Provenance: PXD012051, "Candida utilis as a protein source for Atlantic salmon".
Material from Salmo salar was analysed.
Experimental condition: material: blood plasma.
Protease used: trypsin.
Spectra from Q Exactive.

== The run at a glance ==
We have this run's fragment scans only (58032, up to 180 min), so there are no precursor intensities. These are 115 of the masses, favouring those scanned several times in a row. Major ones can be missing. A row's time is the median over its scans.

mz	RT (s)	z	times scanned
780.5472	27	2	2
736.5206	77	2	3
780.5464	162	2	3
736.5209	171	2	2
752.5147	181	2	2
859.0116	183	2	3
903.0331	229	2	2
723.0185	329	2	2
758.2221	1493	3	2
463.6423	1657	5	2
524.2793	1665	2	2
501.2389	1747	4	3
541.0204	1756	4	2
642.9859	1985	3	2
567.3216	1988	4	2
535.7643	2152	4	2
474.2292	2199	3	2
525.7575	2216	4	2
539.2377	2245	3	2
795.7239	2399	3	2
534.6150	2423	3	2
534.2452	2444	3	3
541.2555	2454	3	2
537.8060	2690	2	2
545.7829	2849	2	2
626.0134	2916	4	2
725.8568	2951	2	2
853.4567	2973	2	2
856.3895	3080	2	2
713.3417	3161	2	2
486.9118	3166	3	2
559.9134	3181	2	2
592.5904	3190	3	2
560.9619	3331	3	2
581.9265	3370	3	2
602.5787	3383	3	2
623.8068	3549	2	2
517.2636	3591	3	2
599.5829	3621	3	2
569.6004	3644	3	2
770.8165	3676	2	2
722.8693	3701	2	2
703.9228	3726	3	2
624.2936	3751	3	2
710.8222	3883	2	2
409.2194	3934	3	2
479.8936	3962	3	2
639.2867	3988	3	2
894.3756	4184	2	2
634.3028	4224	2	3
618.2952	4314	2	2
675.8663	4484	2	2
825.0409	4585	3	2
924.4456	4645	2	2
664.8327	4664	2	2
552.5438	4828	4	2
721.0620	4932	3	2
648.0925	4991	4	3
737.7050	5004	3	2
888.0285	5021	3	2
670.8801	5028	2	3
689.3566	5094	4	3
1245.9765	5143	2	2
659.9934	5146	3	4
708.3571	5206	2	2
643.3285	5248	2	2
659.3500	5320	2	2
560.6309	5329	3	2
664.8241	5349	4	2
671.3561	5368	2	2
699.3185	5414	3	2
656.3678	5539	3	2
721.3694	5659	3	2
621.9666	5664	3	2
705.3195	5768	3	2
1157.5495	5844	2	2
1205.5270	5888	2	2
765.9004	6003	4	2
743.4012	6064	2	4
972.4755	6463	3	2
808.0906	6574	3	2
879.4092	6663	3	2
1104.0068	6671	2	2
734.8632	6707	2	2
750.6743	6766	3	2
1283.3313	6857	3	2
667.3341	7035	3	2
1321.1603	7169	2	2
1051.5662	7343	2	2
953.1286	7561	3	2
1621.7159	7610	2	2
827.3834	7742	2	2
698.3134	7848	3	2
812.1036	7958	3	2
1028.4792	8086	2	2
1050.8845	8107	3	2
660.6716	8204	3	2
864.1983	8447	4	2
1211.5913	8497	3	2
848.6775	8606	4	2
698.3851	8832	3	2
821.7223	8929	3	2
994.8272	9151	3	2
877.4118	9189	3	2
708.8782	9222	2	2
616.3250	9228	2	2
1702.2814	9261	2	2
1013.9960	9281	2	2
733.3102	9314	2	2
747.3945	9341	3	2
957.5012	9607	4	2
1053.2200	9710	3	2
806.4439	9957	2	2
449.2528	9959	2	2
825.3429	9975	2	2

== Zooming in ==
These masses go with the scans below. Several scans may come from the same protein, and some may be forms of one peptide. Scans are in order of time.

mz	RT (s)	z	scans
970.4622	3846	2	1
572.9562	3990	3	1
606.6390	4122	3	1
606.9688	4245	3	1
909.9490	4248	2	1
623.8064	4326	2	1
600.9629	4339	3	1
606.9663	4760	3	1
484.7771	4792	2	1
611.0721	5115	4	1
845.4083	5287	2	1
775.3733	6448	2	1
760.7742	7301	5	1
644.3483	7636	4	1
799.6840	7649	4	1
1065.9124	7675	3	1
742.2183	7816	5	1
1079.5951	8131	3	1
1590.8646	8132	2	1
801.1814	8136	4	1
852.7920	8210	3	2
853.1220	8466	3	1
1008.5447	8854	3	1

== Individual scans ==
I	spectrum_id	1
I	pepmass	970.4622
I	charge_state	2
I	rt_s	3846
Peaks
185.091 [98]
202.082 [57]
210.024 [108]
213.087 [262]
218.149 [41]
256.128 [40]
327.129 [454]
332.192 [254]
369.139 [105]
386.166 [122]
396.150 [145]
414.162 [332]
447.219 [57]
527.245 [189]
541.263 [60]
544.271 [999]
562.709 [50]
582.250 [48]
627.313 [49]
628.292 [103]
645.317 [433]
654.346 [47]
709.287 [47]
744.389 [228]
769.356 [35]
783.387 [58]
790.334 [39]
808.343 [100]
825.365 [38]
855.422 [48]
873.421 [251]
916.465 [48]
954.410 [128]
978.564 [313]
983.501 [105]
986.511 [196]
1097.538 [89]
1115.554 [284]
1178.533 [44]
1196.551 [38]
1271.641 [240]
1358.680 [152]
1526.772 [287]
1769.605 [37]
Peak identities:
y2 +AK 218.149
y3 +N 332.192
y4 +D 447.219
y5 +P 544.271
y6 +T 645.317
y7 +V 744.389
y8 +E 873.421
y9 +I 986.511
y10 +E 1115.554
y12 +GV 1271.641
y13 +S 1358.680
y15 +PA 1526.772
b2 +PD 213.087
b3 +N 327.129
b4 +S 414.162
b6 +PA 582.250
b9 +SGV 825.365
b10 +E 954.410
y5-NH3 527.245
y6-H2O 627.313
y6-NH3 628.292
y8-H2O 855.422
y10-H2O 1097.538
b4-H2O 396.150
b9-NH3 808.343
b12-H2O 1178.533
a2 185.091
a4 386.166
NS internal 202.082
SPA internal 256.128
PASGVE internal 541.263
Match: PDNSPASGVEIEVTPDNAK
Posterior probability: 99%
Close rivals: nothing close
Protein: Complement C3 (LOC106595495, A0A1S3QRL5)

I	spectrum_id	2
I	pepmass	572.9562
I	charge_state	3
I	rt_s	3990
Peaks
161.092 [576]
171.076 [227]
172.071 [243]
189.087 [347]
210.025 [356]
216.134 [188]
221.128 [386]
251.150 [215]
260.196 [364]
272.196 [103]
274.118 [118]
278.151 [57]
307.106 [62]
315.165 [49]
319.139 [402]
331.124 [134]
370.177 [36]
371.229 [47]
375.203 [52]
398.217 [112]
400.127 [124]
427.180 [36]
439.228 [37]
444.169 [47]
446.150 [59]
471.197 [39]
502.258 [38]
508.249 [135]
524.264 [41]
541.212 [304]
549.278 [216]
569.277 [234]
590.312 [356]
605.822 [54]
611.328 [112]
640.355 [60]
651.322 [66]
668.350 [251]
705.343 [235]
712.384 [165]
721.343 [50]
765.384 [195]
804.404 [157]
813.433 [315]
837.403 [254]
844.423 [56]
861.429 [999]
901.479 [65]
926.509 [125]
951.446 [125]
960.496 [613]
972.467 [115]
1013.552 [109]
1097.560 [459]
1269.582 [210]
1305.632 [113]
Peak identities:
y2 +LK 260.196
y5 +SNE 590.312
y6 +D 705.343
y7 +V 804.404
y8 +G 861.429
y9 +V 960.496
y10 +H 1097.560
y10 2+ 549.278
y11 2+ +L 605.822
b2 +ST 189.087
y3-H2O 371.229
b2-H2O 171.076
b7-H2O 2+ 370.177
a2 161.092
GN internal 172.071
LH internal 251.150
GNF internal 319.139
SNE internal 331.124
NFL internal 375.203
FLH internal 398.217
DSNE internal 446.150
Match: STGNFLHVGVDSNELK
Posterior probability: 99%
Close rivals: nothing close
Protein: Complement C3 (LOC106595495, A0A1S3QRL5)

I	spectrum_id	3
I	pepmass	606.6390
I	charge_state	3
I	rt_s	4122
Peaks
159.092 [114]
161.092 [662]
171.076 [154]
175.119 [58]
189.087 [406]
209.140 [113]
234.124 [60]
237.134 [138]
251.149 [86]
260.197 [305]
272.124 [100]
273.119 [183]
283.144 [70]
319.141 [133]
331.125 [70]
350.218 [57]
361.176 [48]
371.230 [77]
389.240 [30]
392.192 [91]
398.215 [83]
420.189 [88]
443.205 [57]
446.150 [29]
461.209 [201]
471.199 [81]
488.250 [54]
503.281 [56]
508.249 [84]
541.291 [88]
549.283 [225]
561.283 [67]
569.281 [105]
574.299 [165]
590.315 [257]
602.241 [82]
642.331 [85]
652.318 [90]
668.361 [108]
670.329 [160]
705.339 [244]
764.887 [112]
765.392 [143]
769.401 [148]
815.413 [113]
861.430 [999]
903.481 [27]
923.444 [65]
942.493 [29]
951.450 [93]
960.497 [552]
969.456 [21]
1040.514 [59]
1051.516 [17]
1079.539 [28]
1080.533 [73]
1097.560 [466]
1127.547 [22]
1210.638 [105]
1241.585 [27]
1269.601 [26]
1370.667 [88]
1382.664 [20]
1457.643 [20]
Compared with scan 2, the neutral mass is about 101.05 Da heavier. Shared peaks include scan 2's y2, y5, y6, y8, y9, y10 and y10 2+.
Peak identities:
y2 +LK 260.197
y3 +E 389.240
y4 +N 503.281
y5 +S 590.315
y6 +D 705.339
y8 +GV 861.430
y9 +V 960.497
y10 +H 1097.560
y10 2+ 549.283
y11 +L 1210.638
y14 2+ +GNF 764.887
y15 2+ +T 815.413
b2 +TS 189.087
y3-H2O 371.230
y9-H2O 942.493
y10-H2O 1079.539
y10-NH3 1080.533
b2-H2O 171.076
b3-H2O 272.124
a2 161.092
HV-CO internal 209.140
HV internal 237.134
LH internal 251.149
TGN internal 273.119
GNF internal 319.141
SNE internal 331.125
LHV internal 350.218
FLH internal 398.215
TGNF internal 420.189
DSNE internal 446.150
y14 2+ iso1 765.392
Match: TSTGNFLHVGVDSNELK
Posterior probability: 99%
Close rivals: nothing close
Protein: Complement C3 (LOC106595495, A0A1S3QRL5)

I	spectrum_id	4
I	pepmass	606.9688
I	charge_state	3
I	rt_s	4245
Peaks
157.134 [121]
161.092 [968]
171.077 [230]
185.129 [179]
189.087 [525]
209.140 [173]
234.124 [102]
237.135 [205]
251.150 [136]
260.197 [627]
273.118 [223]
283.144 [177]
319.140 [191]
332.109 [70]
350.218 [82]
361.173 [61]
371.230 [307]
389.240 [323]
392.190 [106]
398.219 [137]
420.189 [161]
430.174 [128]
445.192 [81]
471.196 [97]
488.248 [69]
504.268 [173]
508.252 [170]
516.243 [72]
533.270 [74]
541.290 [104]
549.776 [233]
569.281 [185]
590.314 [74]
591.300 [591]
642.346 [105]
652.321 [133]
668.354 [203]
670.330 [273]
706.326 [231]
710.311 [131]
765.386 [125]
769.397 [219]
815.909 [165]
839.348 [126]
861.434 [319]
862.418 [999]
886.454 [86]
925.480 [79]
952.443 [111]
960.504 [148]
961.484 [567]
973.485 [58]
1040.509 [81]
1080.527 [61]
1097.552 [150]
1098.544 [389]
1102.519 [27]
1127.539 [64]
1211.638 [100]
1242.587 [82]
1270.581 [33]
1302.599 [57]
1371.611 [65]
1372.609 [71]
Compared with scan 3, the neutral mass is about 0.99 Da heavier. Shared peaks include that scan's b2, y2 and y3. Shifted by that mass: scan 3's y4 to 504.268, y5 to 591.300, y6 to 706.326, y8 to 862.418, y9 to 961.484.
Peak identities:
y2 +LK 260.197
y3 +E 389.240
y4 +N(deam) 504.268
y5 +S 591.300
y6 +D 706.326
y8 +GV 862.418
y9 +V 961.484
y10 +H 1098.544
y10 2+ 549.776
y11 +L 1211.638
y14 2+ +GNF 765.386
y15 2+ +T 815.909
b2 +TS 189.087
y3-H2O 371.230
y10-H2O 1080.527
b2-H2O 171.077
a2 161.092
HV-CO internal 209.140
HV internal 237.135
LH internal 251.150
TGN internal 273.118
GNF internal 319.140
SN(deam)E internal 332.109
LHV internal 350.218
FLH internal 398.219
TGNF internal 420.189
SN(deam)EL internal 445.192
Match: TSTGNFLHVGVDSN(deam)ELK
Posterior probability: 99%
Close rivals: nothing close
Protein: Complement C3 (LOC106595495, A0A1S3QRL5)

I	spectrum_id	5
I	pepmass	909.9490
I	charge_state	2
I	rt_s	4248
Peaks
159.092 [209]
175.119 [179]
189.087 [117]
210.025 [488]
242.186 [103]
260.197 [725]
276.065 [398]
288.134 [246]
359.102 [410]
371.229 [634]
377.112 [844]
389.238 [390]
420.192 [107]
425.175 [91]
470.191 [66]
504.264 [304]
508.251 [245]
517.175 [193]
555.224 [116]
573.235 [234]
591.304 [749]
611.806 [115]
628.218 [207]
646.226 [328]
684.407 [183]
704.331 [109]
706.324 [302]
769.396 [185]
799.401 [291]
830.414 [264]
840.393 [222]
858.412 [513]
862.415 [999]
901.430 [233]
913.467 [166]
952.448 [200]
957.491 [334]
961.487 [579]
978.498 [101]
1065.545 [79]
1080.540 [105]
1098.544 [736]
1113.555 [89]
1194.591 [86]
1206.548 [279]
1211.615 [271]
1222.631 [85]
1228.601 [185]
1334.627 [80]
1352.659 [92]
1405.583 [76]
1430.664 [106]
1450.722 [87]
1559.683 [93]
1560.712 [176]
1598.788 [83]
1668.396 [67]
The same neutral mass as scan 4, at another charge and at about the same time. Shared peaks include scan 4's y3, y4, y5, y6, y8, y9, y10 and y11.
Peak identities:
y2 +LK 260.197
y3 +E 389.238
y4 +N(deam) 504.264
y5 +S 591.304
y6 +D 706.324
y8 +GV 862.415
y9 +V 961.487
y10 +H 1098.544
y11 +L 1211.615
b2 +TS 189.087
b8 858.412
b9 +V 957.491
b11 +GV 1113.555
b12 +D 1228.601
b14 +SN(deam) 1430.664
b15 +E 1559.683
y2-H2O 242.186
y3-H2O 371.229
y10-H2O 1080.540
y11-NH3 1194.591
b7-NH3 704.331
b8-H2O 840.393
a8 830.414
precursor-NH3 2+ 901.430
Match: TSTGNFLHVGVDSN(deam)ELK
Posterior probability: 99%
Close rivals: nothing close
Protein: Complement C3 (LOC106595495, A0A1S3QRL5)

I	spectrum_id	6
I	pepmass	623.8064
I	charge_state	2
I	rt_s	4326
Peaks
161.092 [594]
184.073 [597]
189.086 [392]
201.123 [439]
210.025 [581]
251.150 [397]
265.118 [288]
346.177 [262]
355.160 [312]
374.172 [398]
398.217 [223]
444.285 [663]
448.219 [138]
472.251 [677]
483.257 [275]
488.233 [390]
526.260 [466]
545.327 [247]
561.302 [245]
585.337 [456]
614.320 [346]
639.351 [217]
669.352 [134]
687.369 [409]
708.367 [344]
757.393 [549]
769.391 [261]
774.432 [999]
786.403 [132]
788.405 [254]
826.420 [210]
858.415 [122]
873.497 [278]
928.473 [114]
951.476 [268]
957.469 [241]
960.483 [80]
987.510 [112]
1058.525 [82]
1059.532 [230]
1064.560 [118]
Against scan 3, this peptide measures about 571.30 Da lighter. Shared peaks include scan 3's b2. Shifted by that mass: that scan's y10 to 526.260 (y5 here), y11 to 639.351 (y6 here).
Peak identities:
y5 526.260
y6 +L 639.351
y7 +F 786.403
y10 +TGN 1058.525
b2 +TS 189.086
b8 858.415
b9 +V 957.469
a2 161.092
Match: TSTGNFLHVGVD
Posterior probability: 99%
Close rivals: nothing close
Protein: Complement C3 (LOC106595495, A0A1S3QRL5)

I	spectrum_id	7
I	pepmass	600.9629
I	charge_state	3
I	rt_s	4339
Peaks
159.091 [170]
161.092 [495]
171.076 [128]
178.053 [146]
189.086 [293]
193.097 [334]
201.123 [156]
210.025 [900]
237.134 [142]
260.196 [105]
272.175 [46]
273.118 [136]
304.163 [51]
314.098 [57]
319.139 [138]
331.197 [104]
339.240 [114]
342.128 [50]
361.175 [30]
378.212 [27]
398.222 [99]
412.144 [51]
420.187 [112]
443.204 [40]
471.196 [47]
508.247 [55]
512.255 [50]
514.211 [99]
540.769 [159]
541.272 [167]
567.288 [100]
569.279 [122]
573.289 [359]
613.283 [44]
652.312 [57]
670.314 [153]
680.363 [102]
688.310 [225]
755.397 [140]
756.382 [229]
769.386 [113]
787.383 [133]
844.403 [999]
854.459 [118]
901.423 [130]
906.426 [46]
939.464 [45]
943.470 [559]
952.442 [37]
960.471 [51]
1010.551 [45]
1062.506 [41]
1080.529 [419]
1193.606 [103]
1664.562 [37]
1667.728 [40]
Against scan 3, the neutral mass is about 17.03 Da lighter. Shared peaks include that scan's b2 and y2. Moved by the same mass: that scan's y5 to 573.289, y6 to 688.310, y8 to 844.403, y9 to 943.470, y10 to 1080.529.
Peak identities:
y2 +LK 260.196
y5 +SN(-nh3)E 573.289
y6 +D 688.310
y7 +V 787.383
y8 +G 844.403
y9 +V 943.470
y10 +H 1080.529
y10 2+ 540.769
y11 +L 1193.606
y14 2+ +GNF 756.382
b2 +TS 189.086
b2-H2O 171.076
b9-H2O 939.464
a2 161.092
HV internal 237.134
TGN internal 273.118
SN(-nh3)E internal 314.098
GNF internal 319.139
TGNF internal 420.187
y10 2+ iso1 541.272
Match: TSTGNFLHVGVDSN(-nh3)ELK
Posterior probability: 70%
Close rivals: nothing close
Protein: Complement C3 (LOC106595495, A0A1S3QRL5), if the peptide is right

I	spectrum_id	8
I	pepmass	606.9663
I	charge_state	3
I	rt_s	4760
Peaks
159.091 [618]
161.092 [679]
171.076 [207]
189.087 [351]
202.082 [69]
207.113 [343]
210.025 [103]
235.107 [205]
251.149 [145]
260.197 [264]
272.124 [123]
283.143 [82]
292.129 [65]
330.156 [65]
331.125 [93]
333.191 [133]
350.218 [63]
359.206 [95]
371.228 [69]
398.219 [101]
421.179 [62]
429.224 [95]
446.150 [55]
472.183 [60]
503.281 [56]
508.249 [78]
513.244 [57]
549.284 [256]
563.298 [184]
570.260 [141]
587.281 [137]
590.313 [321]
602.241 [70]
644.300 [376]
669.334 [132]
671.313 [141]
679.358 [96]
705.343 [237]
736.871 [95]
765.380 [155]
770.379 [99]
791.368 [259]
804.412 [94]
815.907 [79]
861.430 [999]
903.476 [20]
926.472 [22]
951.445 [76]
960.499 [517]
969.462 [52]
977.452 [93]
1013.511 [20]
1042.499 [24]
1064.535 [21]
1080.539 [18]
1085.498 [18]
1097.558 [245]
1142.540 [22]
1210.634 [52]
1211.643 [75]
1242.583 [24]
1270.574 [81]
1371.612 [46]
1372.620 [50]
The same precursor as scan 4, but 9 min later. A modification may sit on another residue here, which would move the fragments between the two sites. Recurring here: scan 4's b2, y2, y14 2+ and y15 2+.
Peak identities:
y2 +LK 260.197
y4 +NE 503.281
y5 +S 590.313
y6 +D 705.343
y7 +V 804.412
y8 +G 861.430
y9 +V 960.499
y10 +H 1097.558
y10 2+ 549.284
y11 +L 1210.634
y12 2+ +F 679.358
y13 2+ +N(deam) 736.871
y14 2+ +G 765.380
y15 2+ +T 815.907
b2 +TS 189.087
b10 2+ 508.249
y3-H2O 371.228
y10-NH3 1080.539
b2-H2O 171.076
b3-H2O 272.124
a2 161.092
SN internal 202.082
LH internal 251.149
SNE internal 331.125
LHV internal 350.218
FLH internal 398.219
DSNE internal 446.150
N(deam)FLH internal 513.244
y11 iso1 1211.643
Match: TSTGN(deam)FLHVGVDSNELK
Posterior probability: 99%
Close rivals: nothing close
Protein: Complement C3 (LOC106595495, A0A1S3QRL5)

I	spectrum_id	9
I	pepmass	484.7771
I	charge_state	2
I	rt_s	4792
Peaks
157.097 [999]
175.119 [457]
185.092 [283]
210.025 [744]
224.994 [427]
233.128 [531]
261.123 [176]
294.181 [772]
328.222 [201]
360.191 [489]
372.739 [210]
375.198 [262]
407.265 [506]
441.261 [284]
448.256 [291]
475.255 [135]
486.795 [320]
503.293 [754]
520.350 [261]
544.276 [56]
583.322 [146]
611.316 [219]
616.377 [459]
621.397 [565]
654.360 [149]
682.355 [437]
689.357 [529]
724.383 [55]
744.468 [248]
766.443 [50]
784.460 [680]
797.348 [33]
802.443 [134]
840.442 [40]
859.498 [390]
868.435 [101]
Peak identities:
y2 +FK 294.181
y3 +L 407.265
y4 +I 520.350
y5 +T 621.397
y6 +Y 784.460
y7 2+ +P 441.261
b2 +SP 185.092
y6-H2O 766.443
b5-H2O 544.276
a2 157.097
TIL internal 328.222
PYTI internal 475.255
Match: SPYTILFK
Posterior probability: 99%
Close rivals: nothing close
Protein: Complement C3 (LOC106595495, A0A1S3QRL5)

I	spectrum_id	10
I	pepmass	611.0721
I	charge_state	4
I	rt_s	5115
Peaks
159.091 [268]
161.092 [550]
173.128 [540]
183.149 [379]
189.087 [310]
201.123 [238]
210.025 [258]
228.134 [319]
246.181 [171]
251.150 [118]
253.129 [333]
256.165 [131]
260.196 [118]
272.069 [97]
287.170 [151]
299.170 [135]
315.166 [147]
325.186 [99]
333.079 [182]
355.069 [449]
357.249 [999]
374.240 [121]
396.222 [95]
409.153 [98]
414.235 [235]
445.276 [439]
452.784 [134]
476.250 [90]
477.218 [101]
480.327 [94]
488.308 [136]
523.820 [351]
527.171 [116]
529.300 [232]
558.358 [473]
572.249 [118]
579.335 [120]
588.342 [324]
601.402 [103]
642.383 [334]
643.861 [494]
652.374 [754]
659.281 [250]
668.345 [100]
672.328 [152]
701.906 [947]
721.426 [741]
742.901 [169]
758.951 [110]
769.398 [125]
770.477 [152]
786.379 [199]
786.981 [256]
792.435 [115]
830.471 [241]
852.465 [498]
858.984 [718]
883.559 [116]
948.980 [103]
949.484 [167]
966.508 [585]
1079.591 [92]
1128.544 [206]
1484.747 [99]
Peak identities:
y2 +IK 260.196
y3 +P 357.249
y5 +GD 529.300
y6 +I 642.383
y7 +K 770.477
y8 +L 883.559
y14 2+ 742.901
y15 2+ +V 792.435
b2 +TS 189.087
a2 161.092
KIGD internal 414.235
Match: TSTGNFLHVGVDSNELKIGDPIK
Posterior probability: 90%
Close rivals: nothing close
Protein: Complement C3 (LOC106595495, A0A1S3QRL5)
Further peaks fit a co-eluting peptide: AALNMYIAQVK (2+), giving y2 246.181, b3 256.165, y3 374.240, y4 445.276, y5 558.358, y6 721.426, y7 852.465, y8 966.508, y9 1079.591

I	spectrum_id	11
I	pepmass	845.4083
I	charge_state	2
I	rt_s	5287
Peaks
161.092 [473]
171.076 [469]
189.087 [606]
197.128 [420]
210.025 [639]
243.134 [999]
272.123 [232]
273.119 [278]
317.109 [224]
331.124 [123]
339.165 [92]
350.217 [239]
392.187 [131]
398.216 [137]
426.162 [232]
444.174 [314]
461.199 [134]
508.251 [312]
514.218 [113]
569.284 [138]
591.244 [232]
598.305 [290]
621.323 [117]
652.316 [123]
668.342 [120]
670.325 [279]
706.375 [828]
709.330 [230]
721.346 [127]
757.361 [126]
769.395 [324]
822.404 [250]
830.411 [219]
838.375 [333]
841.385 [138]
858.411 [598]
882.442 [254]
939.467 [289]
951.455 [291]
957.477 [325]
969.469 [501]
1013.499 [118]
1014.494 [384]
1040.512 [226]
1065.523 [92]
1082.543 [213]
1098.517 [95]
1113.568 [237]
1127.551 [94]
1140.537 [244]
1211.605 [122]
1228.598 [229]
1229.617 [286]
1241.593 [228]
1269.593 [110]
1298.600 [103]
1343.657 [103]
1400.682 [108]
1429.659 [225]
Relative to scan 3, the neutral mass is about 128.09 Da lighter. Shared peaks include scan 3's b2. Moved by the same mass: scan 3's y10 to 969.469 (y9 here), y11 to 1082.543 (y10 here).
Peak identities:
y9 969.469
y10 +L 1082.543
y11 +F 1229.617
y12 +N 1343.657
y13 +G 1400.682
b2 +TS 189.087
b5 +TGN 461.199
b7 +FL 721.346
b8 +H 858.411
b9 +V 957.477
b10 +G 1014.494
b11 +V 1113.568
b12 +D 1228.598
b14 +SN 1429.659
y2-H2O 243.134
y9-H2O 951.455
y10-NH3 1065.523
y11-H2O 1211.605
b2-H2O 171.076
b3-H2O 272.123
b5-NH3 444.174
b6-NH3 591.244
b8-NH3 841.385
b9-H2O 939.467
b13-NH3 1298.600
a2 161.092
a8 830.411
TGN internal 273.119
DSN internal 317.109
SNE internal 331.124
LHV internal 350.217
FLH internal 398.216
Match: TSTGNFLHVGVDSNEL
Posterior probability: 99%
Close rivals: nothing close
Protein: Complement C3 (LOC106595495, A0A1S3QRL5)

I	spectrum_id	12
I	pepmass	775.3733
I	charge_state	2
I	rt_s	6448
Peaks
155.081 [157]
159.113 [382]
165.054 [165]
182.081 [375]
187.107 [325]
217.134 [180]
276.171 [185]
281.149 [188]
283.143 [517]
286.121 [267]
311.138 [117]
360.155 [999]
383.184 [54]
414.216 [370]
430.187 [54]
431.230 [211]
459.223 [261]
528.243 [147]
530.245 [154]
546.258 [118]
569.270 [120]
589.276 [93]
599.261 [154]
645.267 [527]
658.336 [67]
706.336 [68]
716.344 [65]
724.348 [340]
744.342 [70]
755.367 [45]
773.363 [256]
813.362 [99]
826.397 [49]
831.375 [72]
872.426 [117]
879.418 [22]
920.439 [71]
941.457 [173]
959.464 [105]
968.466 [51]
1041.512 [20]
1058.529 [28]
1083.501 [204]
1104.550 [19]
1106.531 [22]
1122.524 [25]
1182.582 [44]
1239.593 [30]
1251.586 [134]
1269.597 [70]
Peak identities:
y1 +Y 182.081
y2 +V 281.149
y7 826.397
y11 1239.593
b2 +YF 311.138
b6 724.348
b8 +PF 968.466
b9 +D 1083.501
b11 +VS 1269.597
b6-H2O 706.336
b11-H2O 1251.586
a2 283.143
PGM internal 286.121
PFD internal 360.155
KPGM internal 414.216
PFDV internal 459.223
PGMPF internal 530.245
PFDVS internal 546.258
PGMPFD internal 645.267
Match: YFKPGMPFDVSVY
Posterior probability: 99%
Close rivals: nothing close
Protein: Complement C3 (LOC106595495, A0A1S3QRL5)

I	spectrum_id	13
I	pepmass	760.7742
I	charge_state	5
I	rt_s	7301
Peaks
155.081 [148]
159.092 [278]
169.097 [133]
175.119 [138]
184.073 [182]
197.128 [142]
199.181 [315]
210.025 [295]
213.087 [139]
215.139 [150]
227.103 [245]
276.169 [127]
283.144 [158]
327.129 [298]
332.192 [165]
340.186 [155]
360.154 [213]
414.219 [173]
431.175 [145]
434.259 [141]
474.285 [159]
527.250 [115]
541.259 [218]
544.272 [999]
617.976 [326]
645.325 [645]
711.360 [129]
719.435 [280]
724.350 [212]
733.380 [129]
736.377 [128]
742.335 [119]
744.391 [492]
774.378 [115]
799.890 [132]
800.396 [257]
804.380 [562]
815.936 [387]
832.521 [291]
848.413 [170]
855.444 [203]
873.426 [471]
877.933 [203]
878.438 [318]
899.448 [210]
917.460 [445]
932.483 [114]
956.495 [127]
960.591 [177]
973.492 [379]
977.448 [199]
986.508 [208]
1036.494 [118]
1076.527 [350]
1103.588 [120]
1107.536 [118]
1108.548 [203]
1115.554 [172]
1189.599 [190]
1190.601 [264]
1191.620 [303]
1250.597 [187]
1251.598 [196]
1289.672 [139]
Peak identities:
y3 +NAK 332.192
y5 +PD 544.272
y6 +T 645.325
y7 +V 744.391
y8 +E 873.426
y9 +I 986.508
y10 +E 1115.554
b6 724.350
b18 2+ 1036.494
y5-NH3 527.250
b7-NH3 804.380
b11-H2O 1251.598
a2 283.144
NPD internal 327.129
PFD internal 360.154
KPGM internal 414.219
PASGVE internal 541.259
Match: YFKPGMPFDVSVYITNPDNSPASGVEIEVTPDNAK picked at isotope +1
Posterior probability: 85%
Close rivals: nothing close
Protein: Complement C3 (LOC106595495, A0A1S3QRL5)

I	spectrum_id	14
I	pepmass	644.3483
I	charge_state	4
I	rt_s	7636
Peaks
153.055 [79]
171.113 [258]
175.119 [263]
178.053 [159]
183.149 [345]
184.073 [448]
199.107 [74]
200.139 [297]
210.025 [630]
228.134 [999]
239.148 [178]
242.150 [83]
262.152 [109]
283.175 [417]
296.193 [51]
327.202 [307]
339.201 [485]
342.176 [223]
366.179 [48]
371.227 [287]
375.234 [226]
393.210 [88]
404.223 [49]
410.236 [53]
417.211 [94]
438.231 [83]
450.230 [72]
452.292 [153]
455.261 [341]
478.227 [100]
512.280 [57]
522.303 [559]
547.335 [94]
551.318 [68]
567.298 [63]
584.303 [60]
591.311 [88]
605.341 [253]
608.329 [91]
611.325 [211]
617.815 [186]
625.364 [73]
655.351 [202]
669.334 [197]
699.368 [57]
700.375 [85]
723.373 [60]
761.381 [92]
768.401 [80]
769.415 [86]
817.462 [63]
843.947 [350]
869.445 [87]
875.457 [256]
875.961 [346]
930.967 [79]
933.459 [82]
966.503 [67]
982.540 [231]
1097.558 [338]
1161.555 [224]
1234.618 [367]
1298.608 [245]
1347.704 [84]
Peak identities:
y1 +R 175.119
y2 +S 262.152
y3 +L 375.234
y4 +F 522.303
y5 +M(ox) 669.334
y7 +TY 933.459
y9 +DL 1161.555
y10 +H 1298.608
y14 2+ 875.457
b2 +IN 228.134
b4 +LN 455.261
b6 +LG 625.364
y5-CH4SO 605.341
y6-CH4SO 768.401
y7-CH4SO 869.445
y8-CH4SO 982.540
y9-CH4SO 1097.558
y10-CH4SO 1234.618
y11-CH4SO 1347.704
y12-H2O 2+ 761.381
b4-NH3 438.231
b5-NH3 551.318
b6-NH3 608.329
a2 200.139
PIQ internal 339.201
NLN internal 342.176
IHD internal 366.179
y14 2+ iso1 875.961
Match: INLNLGPTPIQIHDLTYM(ox)FLSR picked at isotope +2
Posterior probability: 99%
Close rivals: nothing close
Protein: Complement C3 (LOC106595495, A0A1S3QRL5)

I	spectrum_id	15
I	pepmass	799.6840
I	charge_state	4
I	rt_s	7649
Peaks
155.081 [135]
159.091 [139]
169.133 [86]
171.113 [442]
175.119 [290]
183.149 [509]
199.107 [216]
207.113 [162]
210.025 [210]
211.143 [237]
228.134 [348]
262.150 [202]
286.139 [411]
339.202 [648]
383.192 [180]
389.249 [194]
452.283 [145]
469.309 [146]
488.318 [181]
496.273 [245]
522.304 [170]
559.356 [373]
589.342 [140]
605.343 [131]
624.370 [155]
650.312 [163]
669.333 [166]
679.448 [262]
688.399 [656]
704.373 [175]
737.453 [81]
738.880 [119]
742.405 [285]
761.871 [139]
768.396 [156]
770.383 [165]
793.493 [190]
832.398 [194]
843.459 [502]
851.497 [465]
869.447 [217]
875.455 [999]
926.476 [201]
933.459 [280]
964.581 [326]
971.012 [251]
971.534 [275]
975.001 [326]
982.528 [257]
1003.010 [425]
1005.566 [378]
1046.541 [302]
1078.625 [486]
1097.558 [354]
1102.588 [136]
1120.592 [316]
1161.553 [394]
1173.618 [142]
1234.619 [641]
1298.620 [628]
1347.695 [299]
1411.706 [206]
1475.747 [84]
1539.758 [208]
Peak identities:
y1 +R 175.119
y2 +S 262.150
y4 +FL 522.304
y5 +M(ox) 669.333
y6 +Y 832.398
y7 +T 933.459
y8 +L 1046.541
y9 +D 1161.553
y10 +H 1298.620
y11 +I 1411.706
y12 +Q 1539.758
y12 2+ 770.383
y14 2+ +PI 875.455
y17 2+ +GPT 1003.010
b2 +IG 171.113
b3 +D 286.139
b4 +P 383.192
b5 +I 496.273
b6 +K 624.370
b7 +I 737.453
b8 +N 851.497
b9 +L 964.581
b10 +N 1078.625
y5-CH4SO 605.343
y7-CH4SO 869.447
y8-CH4SO 982.528
y9-CH4SO 1097.558
y10-CH4SO 1234.619
y11-CH4SO 1347.695
y12-NH3 2+ 761.871
y17-CH4SO 2+ 971.012
GP internal 155.081
PI-CO internal 183.149
PT internal 199.107
PI internal 211.143
IN internal 228.134
PIQ internal 339.202
PIQI internal 452.283
IKIN internal 469.309
PIQIH internal 589.342
PIKINL internal 679.448
PIQIHD internal 704.373
Match: IGDPIKINLNLGPTPIQIHDLTYM(ox)FLSR
Posterior probability: 99%
Close rivals: nothing close
Protein: Complement C3 (LOC106595495, A0A1S3QRL5)

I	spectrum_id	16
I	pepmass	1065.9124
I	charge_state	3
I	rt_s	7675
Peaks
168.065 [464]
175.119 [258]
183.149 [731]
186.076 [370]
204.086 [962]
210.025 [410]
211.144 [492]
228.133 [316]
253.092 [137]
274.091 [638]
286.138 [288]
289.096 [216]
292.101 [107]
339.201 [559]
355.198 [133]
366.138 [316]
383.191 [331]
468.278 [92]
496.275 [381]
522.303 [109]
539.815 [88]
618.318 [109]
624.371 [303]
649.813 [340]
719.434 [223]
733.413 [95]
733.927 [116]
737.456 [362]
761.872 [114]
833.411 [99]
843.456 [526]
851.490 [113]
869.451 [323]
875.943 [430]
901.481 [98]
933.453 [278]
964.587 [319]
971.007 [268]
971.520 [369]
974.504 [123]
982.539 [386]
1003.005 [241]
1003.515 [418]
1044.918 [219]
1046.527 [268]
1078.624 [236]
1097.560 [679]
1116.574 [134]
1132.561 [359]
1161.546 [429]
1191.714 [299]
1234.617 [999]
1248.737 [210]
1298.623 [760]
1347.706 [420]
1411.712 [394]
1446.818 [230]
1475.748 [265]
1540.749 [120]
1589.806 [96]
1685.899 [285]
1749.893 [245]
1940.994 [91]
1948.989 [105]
The same neutral mass as scan 15, at another charge and at about the same time. The peaks in common include scan 15's y1, y4, y7, y8, y9, y10, y11 and y17 2+.
Peak identities:
y1 +R 175.119
y4 +FLS 522.303
y7 +TYM(ox) 933.453
y8 +L 1046.527
y9 +D 1161.546
y10 +H 1298.623
y10 2+ 649.813
y11 +I 1411.712
y14 +PIQ 1749.893
y16 2+ +PT 974.504
y17 2+ +G 1003.005
y19 2+ +NL 1116.574
b3 +IGD 286.138
b4 +P 383.191
b5 +I 496.275
b6 +K 624.371
b7 +I 737.456
b8 +N 851.490
b9 +L 964.587
b10 +N 1078.624
b10 2+ 539.815
b11 +L 1191.714
b12 +G 1248.737
b14 +PT 1446.818
y7-CH4SO 869.451
y8-CH4SO 982.539
y9-CH4SO 1097.560
y10-CH4SO 1234.617
y11-CH4SO 1347.706
y12-NH3 2+ 761.872
y14-CH4SO 1685.899
y17-CH4SO 2+ 971.007
b7-H2O 719.434
a4 355.198
a5 468.278
PIQ internal 339.201
y17 2+ iso1 1003.515
Match: IGDPIKINLNLGPTPIQIHDLTYM(ox)FLSR
Posterior probability: 99%
Close rivals: nothing close
Protein: Complement C3 (LOC106595495, A0A1S3QRL5)

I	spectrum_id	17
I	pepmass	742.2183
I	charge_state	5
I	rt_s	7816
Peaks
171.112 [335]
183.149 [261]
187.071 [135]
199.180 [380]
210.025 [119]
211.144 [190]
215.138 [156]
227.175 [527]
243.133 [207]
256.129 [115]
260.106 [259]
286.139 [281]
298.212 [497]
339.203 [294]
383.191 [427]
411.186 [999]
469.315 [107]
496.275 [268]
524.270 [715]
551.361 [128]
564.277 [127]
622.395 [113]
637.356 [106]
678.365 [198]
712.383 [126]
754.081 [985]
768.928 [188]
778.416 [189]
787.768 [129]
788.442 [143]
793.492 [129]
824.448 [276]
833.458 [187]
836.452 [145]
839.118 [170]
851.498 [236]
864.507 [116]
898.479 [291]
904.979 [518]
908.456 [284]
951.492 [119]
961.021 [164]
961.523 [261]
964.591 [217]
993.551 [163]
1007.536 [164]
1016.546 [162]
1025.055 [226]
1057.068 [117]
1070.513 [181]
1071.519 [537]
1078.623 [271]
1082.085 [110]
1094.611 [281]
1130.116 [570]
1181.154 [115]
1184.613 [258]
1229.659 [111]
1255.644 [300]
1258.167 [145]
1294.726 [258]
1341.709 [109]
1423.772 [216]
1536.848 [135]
Peak identities:
y16 2+ 961.021
y17 2+ +Q 1025.055
y19 2+ +PI 1130.116
b2 +IG 171.112
b3 +D 286.139
b4 +P 383.191
b5 +I 496.275
b8 +KIN 851.498
b10 +LN 1078.623
y4-H2O 469.315
GPT internal 256.129
PIQ internal 339.203
y16 2+ iso1 961.523
Match: IGDPIKINLNLGPTPIQIHDLTYMFLSRGQLVK picked at isotope +2
Posterior probability: 65%
Close rivals: IGDPIKINLNLGPTPIQIHDLTYMFLSRGQ(deam)LVK picked at isotope +1 - 20%
A deamidated peptide is hard to tell from a heavier isotope of the unmodified one.
Protein: Complement C3 (LOC106595495, A0A1S3QRL5)

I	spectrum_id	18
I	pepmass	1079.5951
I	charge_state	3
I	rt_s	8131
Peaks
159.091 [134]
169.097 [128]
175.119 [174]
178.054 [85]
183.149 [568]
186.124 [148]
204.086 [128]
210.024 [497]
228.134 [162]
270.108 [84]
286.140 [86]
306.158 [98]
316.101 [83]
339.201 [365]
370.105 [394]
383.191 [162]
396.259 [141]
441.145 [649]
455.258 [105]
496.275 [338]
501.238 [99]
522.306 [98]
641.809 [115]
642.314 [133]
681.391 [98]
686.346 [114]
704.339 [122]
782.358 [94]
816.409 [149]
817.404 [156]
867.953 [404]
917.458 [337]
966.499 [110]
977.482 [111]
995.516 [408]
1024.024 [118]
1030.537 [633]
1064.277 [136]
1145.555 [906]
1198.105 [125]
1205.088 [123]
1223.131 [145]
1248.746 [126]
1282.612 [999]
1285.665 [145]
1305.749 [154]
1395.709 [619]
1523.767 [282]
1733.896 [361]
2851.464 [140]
Compared with scan 16, this peptide measures about 41.05 Da heavier. Shared peaks include scan 16's b3, b4, b5, y1 and y4.
Peak identities:
y1 +R 175.119
y4 +FLS 522.306
y6 +YM 816.409
y7 +T 917.458
y8 +L 1030.537
y9 +D 1145.555
y10 +H 1282.612
y10 2+ 641.809
y11 +I 1395.709
y12 +Q 1523.767
y14 +PI 1733.896
y16 2+ +PT 966.499
b3 +IGD 286.140
b4 +P 383.191
b5 +I 496.275
b6 +K(cam) 681.391
b11 1248.746
b12 +G 1305.749
IN internal 228.134
GDP internal 270.108
PIQ internal 339.201
PIK(cam) internal 396.259
INLN internal 455.258
y10 2+ iso1 642.314
Match: IGDPIK(cam)INLNLGPTPIQIHDLTYMFLSR
Posterior probability: 90%
Close rivals: nothing close
Protein: Complement C3 (LOC106595495, A0A1S3QRL5)

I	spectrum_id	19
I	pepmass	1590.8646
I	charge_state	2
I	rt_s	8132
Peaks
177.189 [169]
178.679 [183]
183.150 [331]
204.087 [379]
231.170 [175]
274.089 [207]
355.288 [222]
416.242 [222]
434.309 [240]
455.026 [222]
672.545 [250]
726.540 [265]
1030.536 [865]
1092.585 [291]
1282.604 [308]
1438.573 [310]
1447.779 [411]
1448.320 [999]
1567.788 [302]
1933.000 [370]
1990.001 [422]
Peak identities:
y8 1030.536
y10 +HD 1282.604
y25 2+ 1447.779
Match: IGDPIKINLNLGPTPIQIHDLTYMFLSR picked at isotope +1
Posterior probability: 35%
Close rivals: IGDPIKINLNLGPTPIQ(deam)IHDLTYMFLSR - 20%
A deamidated peptide is hard to tell from a heavier isotope of the unmodified one.
Protein: Complement C3 (LOC106595495, A0A1S3QRL5), if the peptide is right

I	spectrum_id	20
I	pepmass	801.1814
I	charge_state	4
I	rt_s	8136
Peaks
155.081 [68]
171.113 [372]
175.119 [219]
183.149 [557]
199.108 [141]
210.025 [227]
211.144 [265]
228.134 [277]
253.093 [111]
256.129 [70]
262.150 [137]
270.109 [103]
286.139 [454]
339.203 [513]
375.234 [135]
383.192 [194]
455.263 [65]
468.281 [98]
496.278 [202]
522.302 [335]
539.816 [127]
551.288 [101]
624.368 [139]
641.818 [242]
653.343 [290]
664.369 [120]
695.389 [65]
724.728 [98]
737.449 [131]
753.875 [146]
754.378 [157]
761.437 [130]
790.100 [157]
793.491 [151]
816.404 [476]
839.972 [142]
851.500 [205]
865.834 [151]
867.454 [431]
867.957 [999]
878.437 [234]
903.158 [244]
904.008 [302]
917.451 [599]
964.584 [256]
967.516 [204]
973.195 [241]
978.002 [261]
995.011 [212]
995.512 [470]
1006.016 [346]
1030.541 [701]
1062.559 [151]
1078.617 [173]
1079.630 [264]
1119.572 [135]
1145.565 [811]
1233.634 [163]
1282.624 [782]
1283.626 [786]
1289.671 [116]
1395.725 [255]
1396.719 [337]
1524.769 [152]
Peak identities: no ion series assigned
Match: unknown

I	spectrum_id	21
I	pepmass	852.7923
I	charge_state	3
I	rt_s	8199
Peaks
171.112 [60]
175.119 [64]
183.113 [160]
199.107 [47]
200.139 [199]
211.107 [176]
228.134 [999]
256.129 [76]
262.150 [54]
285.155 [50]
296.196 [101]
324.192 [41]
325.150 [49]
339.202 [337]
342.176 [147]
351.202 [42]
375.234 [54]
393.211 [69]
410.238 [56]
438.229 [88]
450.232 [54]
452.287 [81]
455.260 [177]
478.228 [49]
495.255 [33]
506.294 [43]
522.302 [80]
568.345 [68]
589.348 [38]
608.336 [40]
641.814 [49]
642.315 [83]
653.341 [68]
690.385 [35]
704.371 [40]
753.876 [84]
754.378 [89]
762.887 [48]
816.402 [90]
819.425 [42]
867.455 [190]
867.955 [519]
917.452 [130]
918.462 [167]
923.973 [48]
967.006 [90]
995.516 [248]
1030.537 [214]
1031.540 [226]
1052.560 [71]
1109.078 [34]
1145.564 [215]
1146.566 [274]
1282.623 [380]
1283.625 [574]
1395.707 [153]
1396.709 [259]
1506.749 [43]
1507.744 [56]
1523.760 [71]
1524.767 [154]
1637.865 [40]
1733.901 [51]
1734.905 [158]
Compared with scan 18, this peptide measures about 680.41 Da lighter. Recurring here: scan 18's y7, y8, y9, y10, y10 2+, y11, y12 and y14. Shifted by that mass: scan 18's b11 to 568.345 (b5 here).
Peak identities:
y1 +R 175.119
y2 +S 262.150
y3 +L 375.234
y4 +F 522.302
y5 +M 653.341
y6 +Y 816.402
y7 +T 917.452
y8 +L 1030.537
y9 +D 1145.564
y10 +H 1282.623
y10 2+ 641.814
y11 +I 1395.707
y12 +Q 1523.760
y14 +PI 1733.901
y14 2+ 867.455
b2 +IN 228.134
b4 +LN 455.260
b5 +L 568.345
y12-NH3 1506.749
y12-NH3 2+ 753.876
b2-NH3 211.107
b3-NH3 324.192
b6-NH3 608.336
a2 200.139
LG internal 171.112
PT internal 199.107
GPT internal 256.129
NLG internal 285.155
PIQ internal 339.202
NLN internal 342.176
PIQI internal 452.287
PIQIH internal 589.348
PIQIHD internal 704.371
y12-NH3 2+ iso1 754.378
y8 iso1 1031.540
y9 iso1 1146.566
y10 iso1 1283.625
y11 iso1 1396.709
y12-NH3 iso1 1507.744
Match: INLNLGPTPIQIHDLTYMFLSR
Posterior probability: 98%
Close rivals: nothing close
Protein: Complement C3 (LOC106595495, A0A1S3QRL5)

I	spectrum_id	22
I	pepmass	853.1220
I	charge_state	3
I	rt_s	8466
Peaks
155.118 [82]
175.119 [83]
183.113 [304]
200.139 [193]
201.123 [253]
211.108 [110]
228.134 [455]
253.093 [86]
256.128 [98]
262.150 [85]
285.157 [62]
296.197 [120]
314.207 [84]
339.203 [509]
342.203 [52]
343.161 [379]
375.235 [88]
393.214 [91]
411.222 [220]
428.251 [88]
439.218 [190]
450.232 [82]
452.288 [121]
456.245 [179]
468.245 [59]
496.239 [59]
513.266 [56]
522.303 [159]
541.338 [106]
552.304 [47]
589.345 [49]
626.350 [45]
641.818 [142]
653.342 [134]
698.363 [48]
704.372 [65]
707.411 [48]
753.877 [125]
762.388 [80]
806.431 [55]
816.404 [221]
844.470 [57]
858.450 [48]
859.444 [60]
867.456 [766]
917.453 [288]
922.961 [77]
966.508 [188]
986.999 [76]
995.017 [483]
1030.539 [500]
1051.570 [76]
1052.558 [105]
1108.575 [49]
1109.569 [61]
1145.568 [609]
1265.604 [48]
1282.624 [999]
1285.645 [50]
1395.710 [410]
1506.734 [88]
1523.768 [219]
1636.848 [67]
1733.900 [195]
Peak identities:
y1 +R 175.119
y2 +S 262.150
y3 +L 375.235
y4 +F 522.303
y5 +M 653.342
y6 +Y 816.404
y7 +T 917.453
y8 +L 1030.539
y9 +D 1145.568
y10 +H 1282.624
y10 2+ 641.818
y11 +I 1395.710
y11 2+ 698.363
y12 +Q 1523.768
y12 2+ 762.388
y13 +I 1636.848
y14 +P 1733.900
y14 2+ 867.456
y16 2+ +PT 966.508
y17 2+ +G 995.017
b2 +IN 228.134
b4 +LN(deam) 456.245
b6 +LG 626.350
y10-NH3 1265.604
y12-NH3 1506.734
y12-NH3 2+ 753.877
y14-H2O 2+ 858.450
b2-NH3 211.108
b4-NH3 439.218
b5-NH3 552.304
a2 200.139
a4 428.251
LS-H2O internal 183.113
LS internal 201.123
HD internal 253.093
GPT internal 256.128
PIQ internal 339.203
LN(deam)L internal 342.203
NLN(deam) internal 343.161
PIQI internal 452.288
PIQIH internal 589.345
PIQIHD internal 704.372
Match: INLN(deam)LGPTPIQIHDLTYMFLSR
Posterior probability: 15%
Close rivals: IN(deam)LNLGPTPIQIHDLTYMFLSR - 10%
The doubt is over which residue is modified.
Protein: Complement C3 (LOC106595495, A0A1S3QRL5), if the peptide is right

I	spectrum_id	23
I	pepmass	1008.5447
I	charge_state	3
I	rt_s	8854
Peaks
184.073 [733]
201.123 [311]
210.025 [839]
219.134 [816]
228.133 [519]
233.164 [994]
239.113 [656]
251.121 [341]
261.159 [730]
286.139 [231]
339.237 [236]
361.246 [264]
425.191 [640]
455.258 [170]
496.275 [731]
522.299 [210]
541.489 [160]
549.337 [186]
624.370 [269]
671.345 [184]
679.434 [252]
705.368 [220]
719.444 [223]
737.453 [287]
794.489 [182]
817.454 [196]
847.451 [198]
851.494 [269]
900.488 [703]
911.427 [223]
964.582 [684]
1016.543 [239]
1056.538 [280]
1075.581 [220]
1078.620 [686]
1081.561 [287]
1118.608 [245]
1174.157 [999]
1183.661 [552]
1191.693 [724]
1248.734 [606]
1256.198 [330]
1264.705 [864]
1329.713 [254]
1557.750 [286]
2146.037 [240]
Compared with scan 15, the neutral mass is about 172.09 Da lighter. Shared peaks include scan 15's b3, b5, b6, b7, b8, b9 and b10.
Peak identities:
y2 +LS 219.134
b3 +IGD 286.139
b5 +PI 496.275
b6 +K 624.370
b7 +I 737.453
b8 +N 851.494
b9 +L 964.582
b10 +N 1078.620
b11 +L 1191.693
b12 +G 1248.734
b24 2+ 1329.713
y2-H2O 201.123
b7-H2O 719.444
b22-NH3 2+ 1174.157
IN internal 228.133
FL-CO internal 233.164
FL internal 261.159
PIK internal 339.237
INLN internal 455.258
Match: IGDPIKINLNLGPTPIQIHDLTYMFLS
Posterior probability: 90%
Close rivals: nothing close
Protein: Complement C3 (LOC106595495, A0A1S3QRL5)

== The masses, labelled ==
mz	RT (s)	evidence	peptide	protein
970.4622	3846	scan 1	PDNSPASGVEIEVTPDNAK	Complement C3 (A0A1S3QRL5)
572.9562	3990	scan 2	STGNFLHVGVDSNELK	Complement C3 (A0A1S3QRL5)
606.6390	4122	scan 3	TSTGNFLHVGVDSNELK	Complement C3 (A0A1S3QRL5)
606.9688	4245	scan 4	TSTGNFLHVGVDSN(deam)ELK	Complement C3 (A0A1S3QRL5)
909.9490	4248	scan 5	TSTGNFLHVGVDSN(deam)ELK	Complement C3 (A0A1S3QRL5)
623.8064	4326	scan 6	TSTGNFLHVGVD	Complement C3 (A0A1S3QRL5)
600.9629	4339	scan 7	TSTGNFLHVGVDSN(-nh3)ELK (uncertain)	Complement C3 (A0A1S3QRL5), if the peptide is right
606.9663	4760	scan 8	TSTGN(deam)FLHVGVDSNELK	Complement C3 (A0A1S3QRL5)
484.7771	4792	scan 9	SPYTILFK	Complement C3 (A0A1S3QRL5)
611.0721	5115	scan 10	TSTGNFLHVGVDSNELKIGDPIK	Complement C3 (A0A1S3QRL5)
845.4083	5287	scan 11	TSTGNFLHVGVDSNEL	Complement C3 (A0A1S3QRL5)
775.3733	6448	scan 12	YFKPGMPFDVSVY	Complement C3 (A0A1S3QRL5)
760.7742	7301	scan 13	YFKPGMPFDVSVYITNPDNSPASGVEIEVTPDNAK picked at isotope +1	Complement C3 (A0A1S3QRL5)
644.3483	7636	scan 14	INLNLGPTPIQIHDLTYM(ox)FLSR picked at isotope +2	Complement C3 (A0A1S3QRL5)
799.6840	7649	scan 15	IGDPIKINLNLGPTPIQIHDLTYM(ox)FLSR	Complement C3 (A0A1S3QRL5)
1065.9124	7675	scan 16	IGDPIKINLNLGPTPIQIHDLTYM(ox)FLSR	Complement C3 (A0A1S3QRL5)
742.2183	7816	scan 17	IGDPIKINLNLGPTPIQIHDLTYMFLSRGQLVK picked at isotope +2 (uncertain)	Complement C3 (A0A1S3QRL5)
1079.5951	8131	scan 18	IGDPIK(cam)INLNLGPTPIQIHDLTYMFLSR	Complement C3 (A0A1S3QRL5)
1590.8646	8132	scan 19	IGDPIKINLNLGPTPIQIHDLTYMFLSR picked at isotope +1 (only a guess)	Complement C3 (A0A1S3QRL5), if the peptide is right
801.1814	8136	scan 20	unknown	-
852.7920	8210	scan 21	INLNLGPTPIQIHDLTYMFLSR	Complement C3 (A0A1S3QRL5)
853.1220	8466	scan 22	INLN(deam)LGPTPIQIHDLTYMFLSR (only a guess)	Complement C3 (A0A1S3QRL5), if the peptide is right
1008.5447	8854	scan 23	IGDPIKINLNLGPTPIQIHDLTYMFLS	Complement C3 (A0A1S3QRL5)

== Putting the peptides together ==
- Scans 1, 2, 3, 4, 5, 6, 8, 9, 10, 11, 12, 13, 14, 15, 16, 17, 18, 21 and 23: 13 peptides of Complement C3 (LOC106595495, A0A1S3QRL5). These scans cover residues 364-371, 376-410 and 460-509 of its 1664 residues. Scans 7, 19 and 22 may belong here too.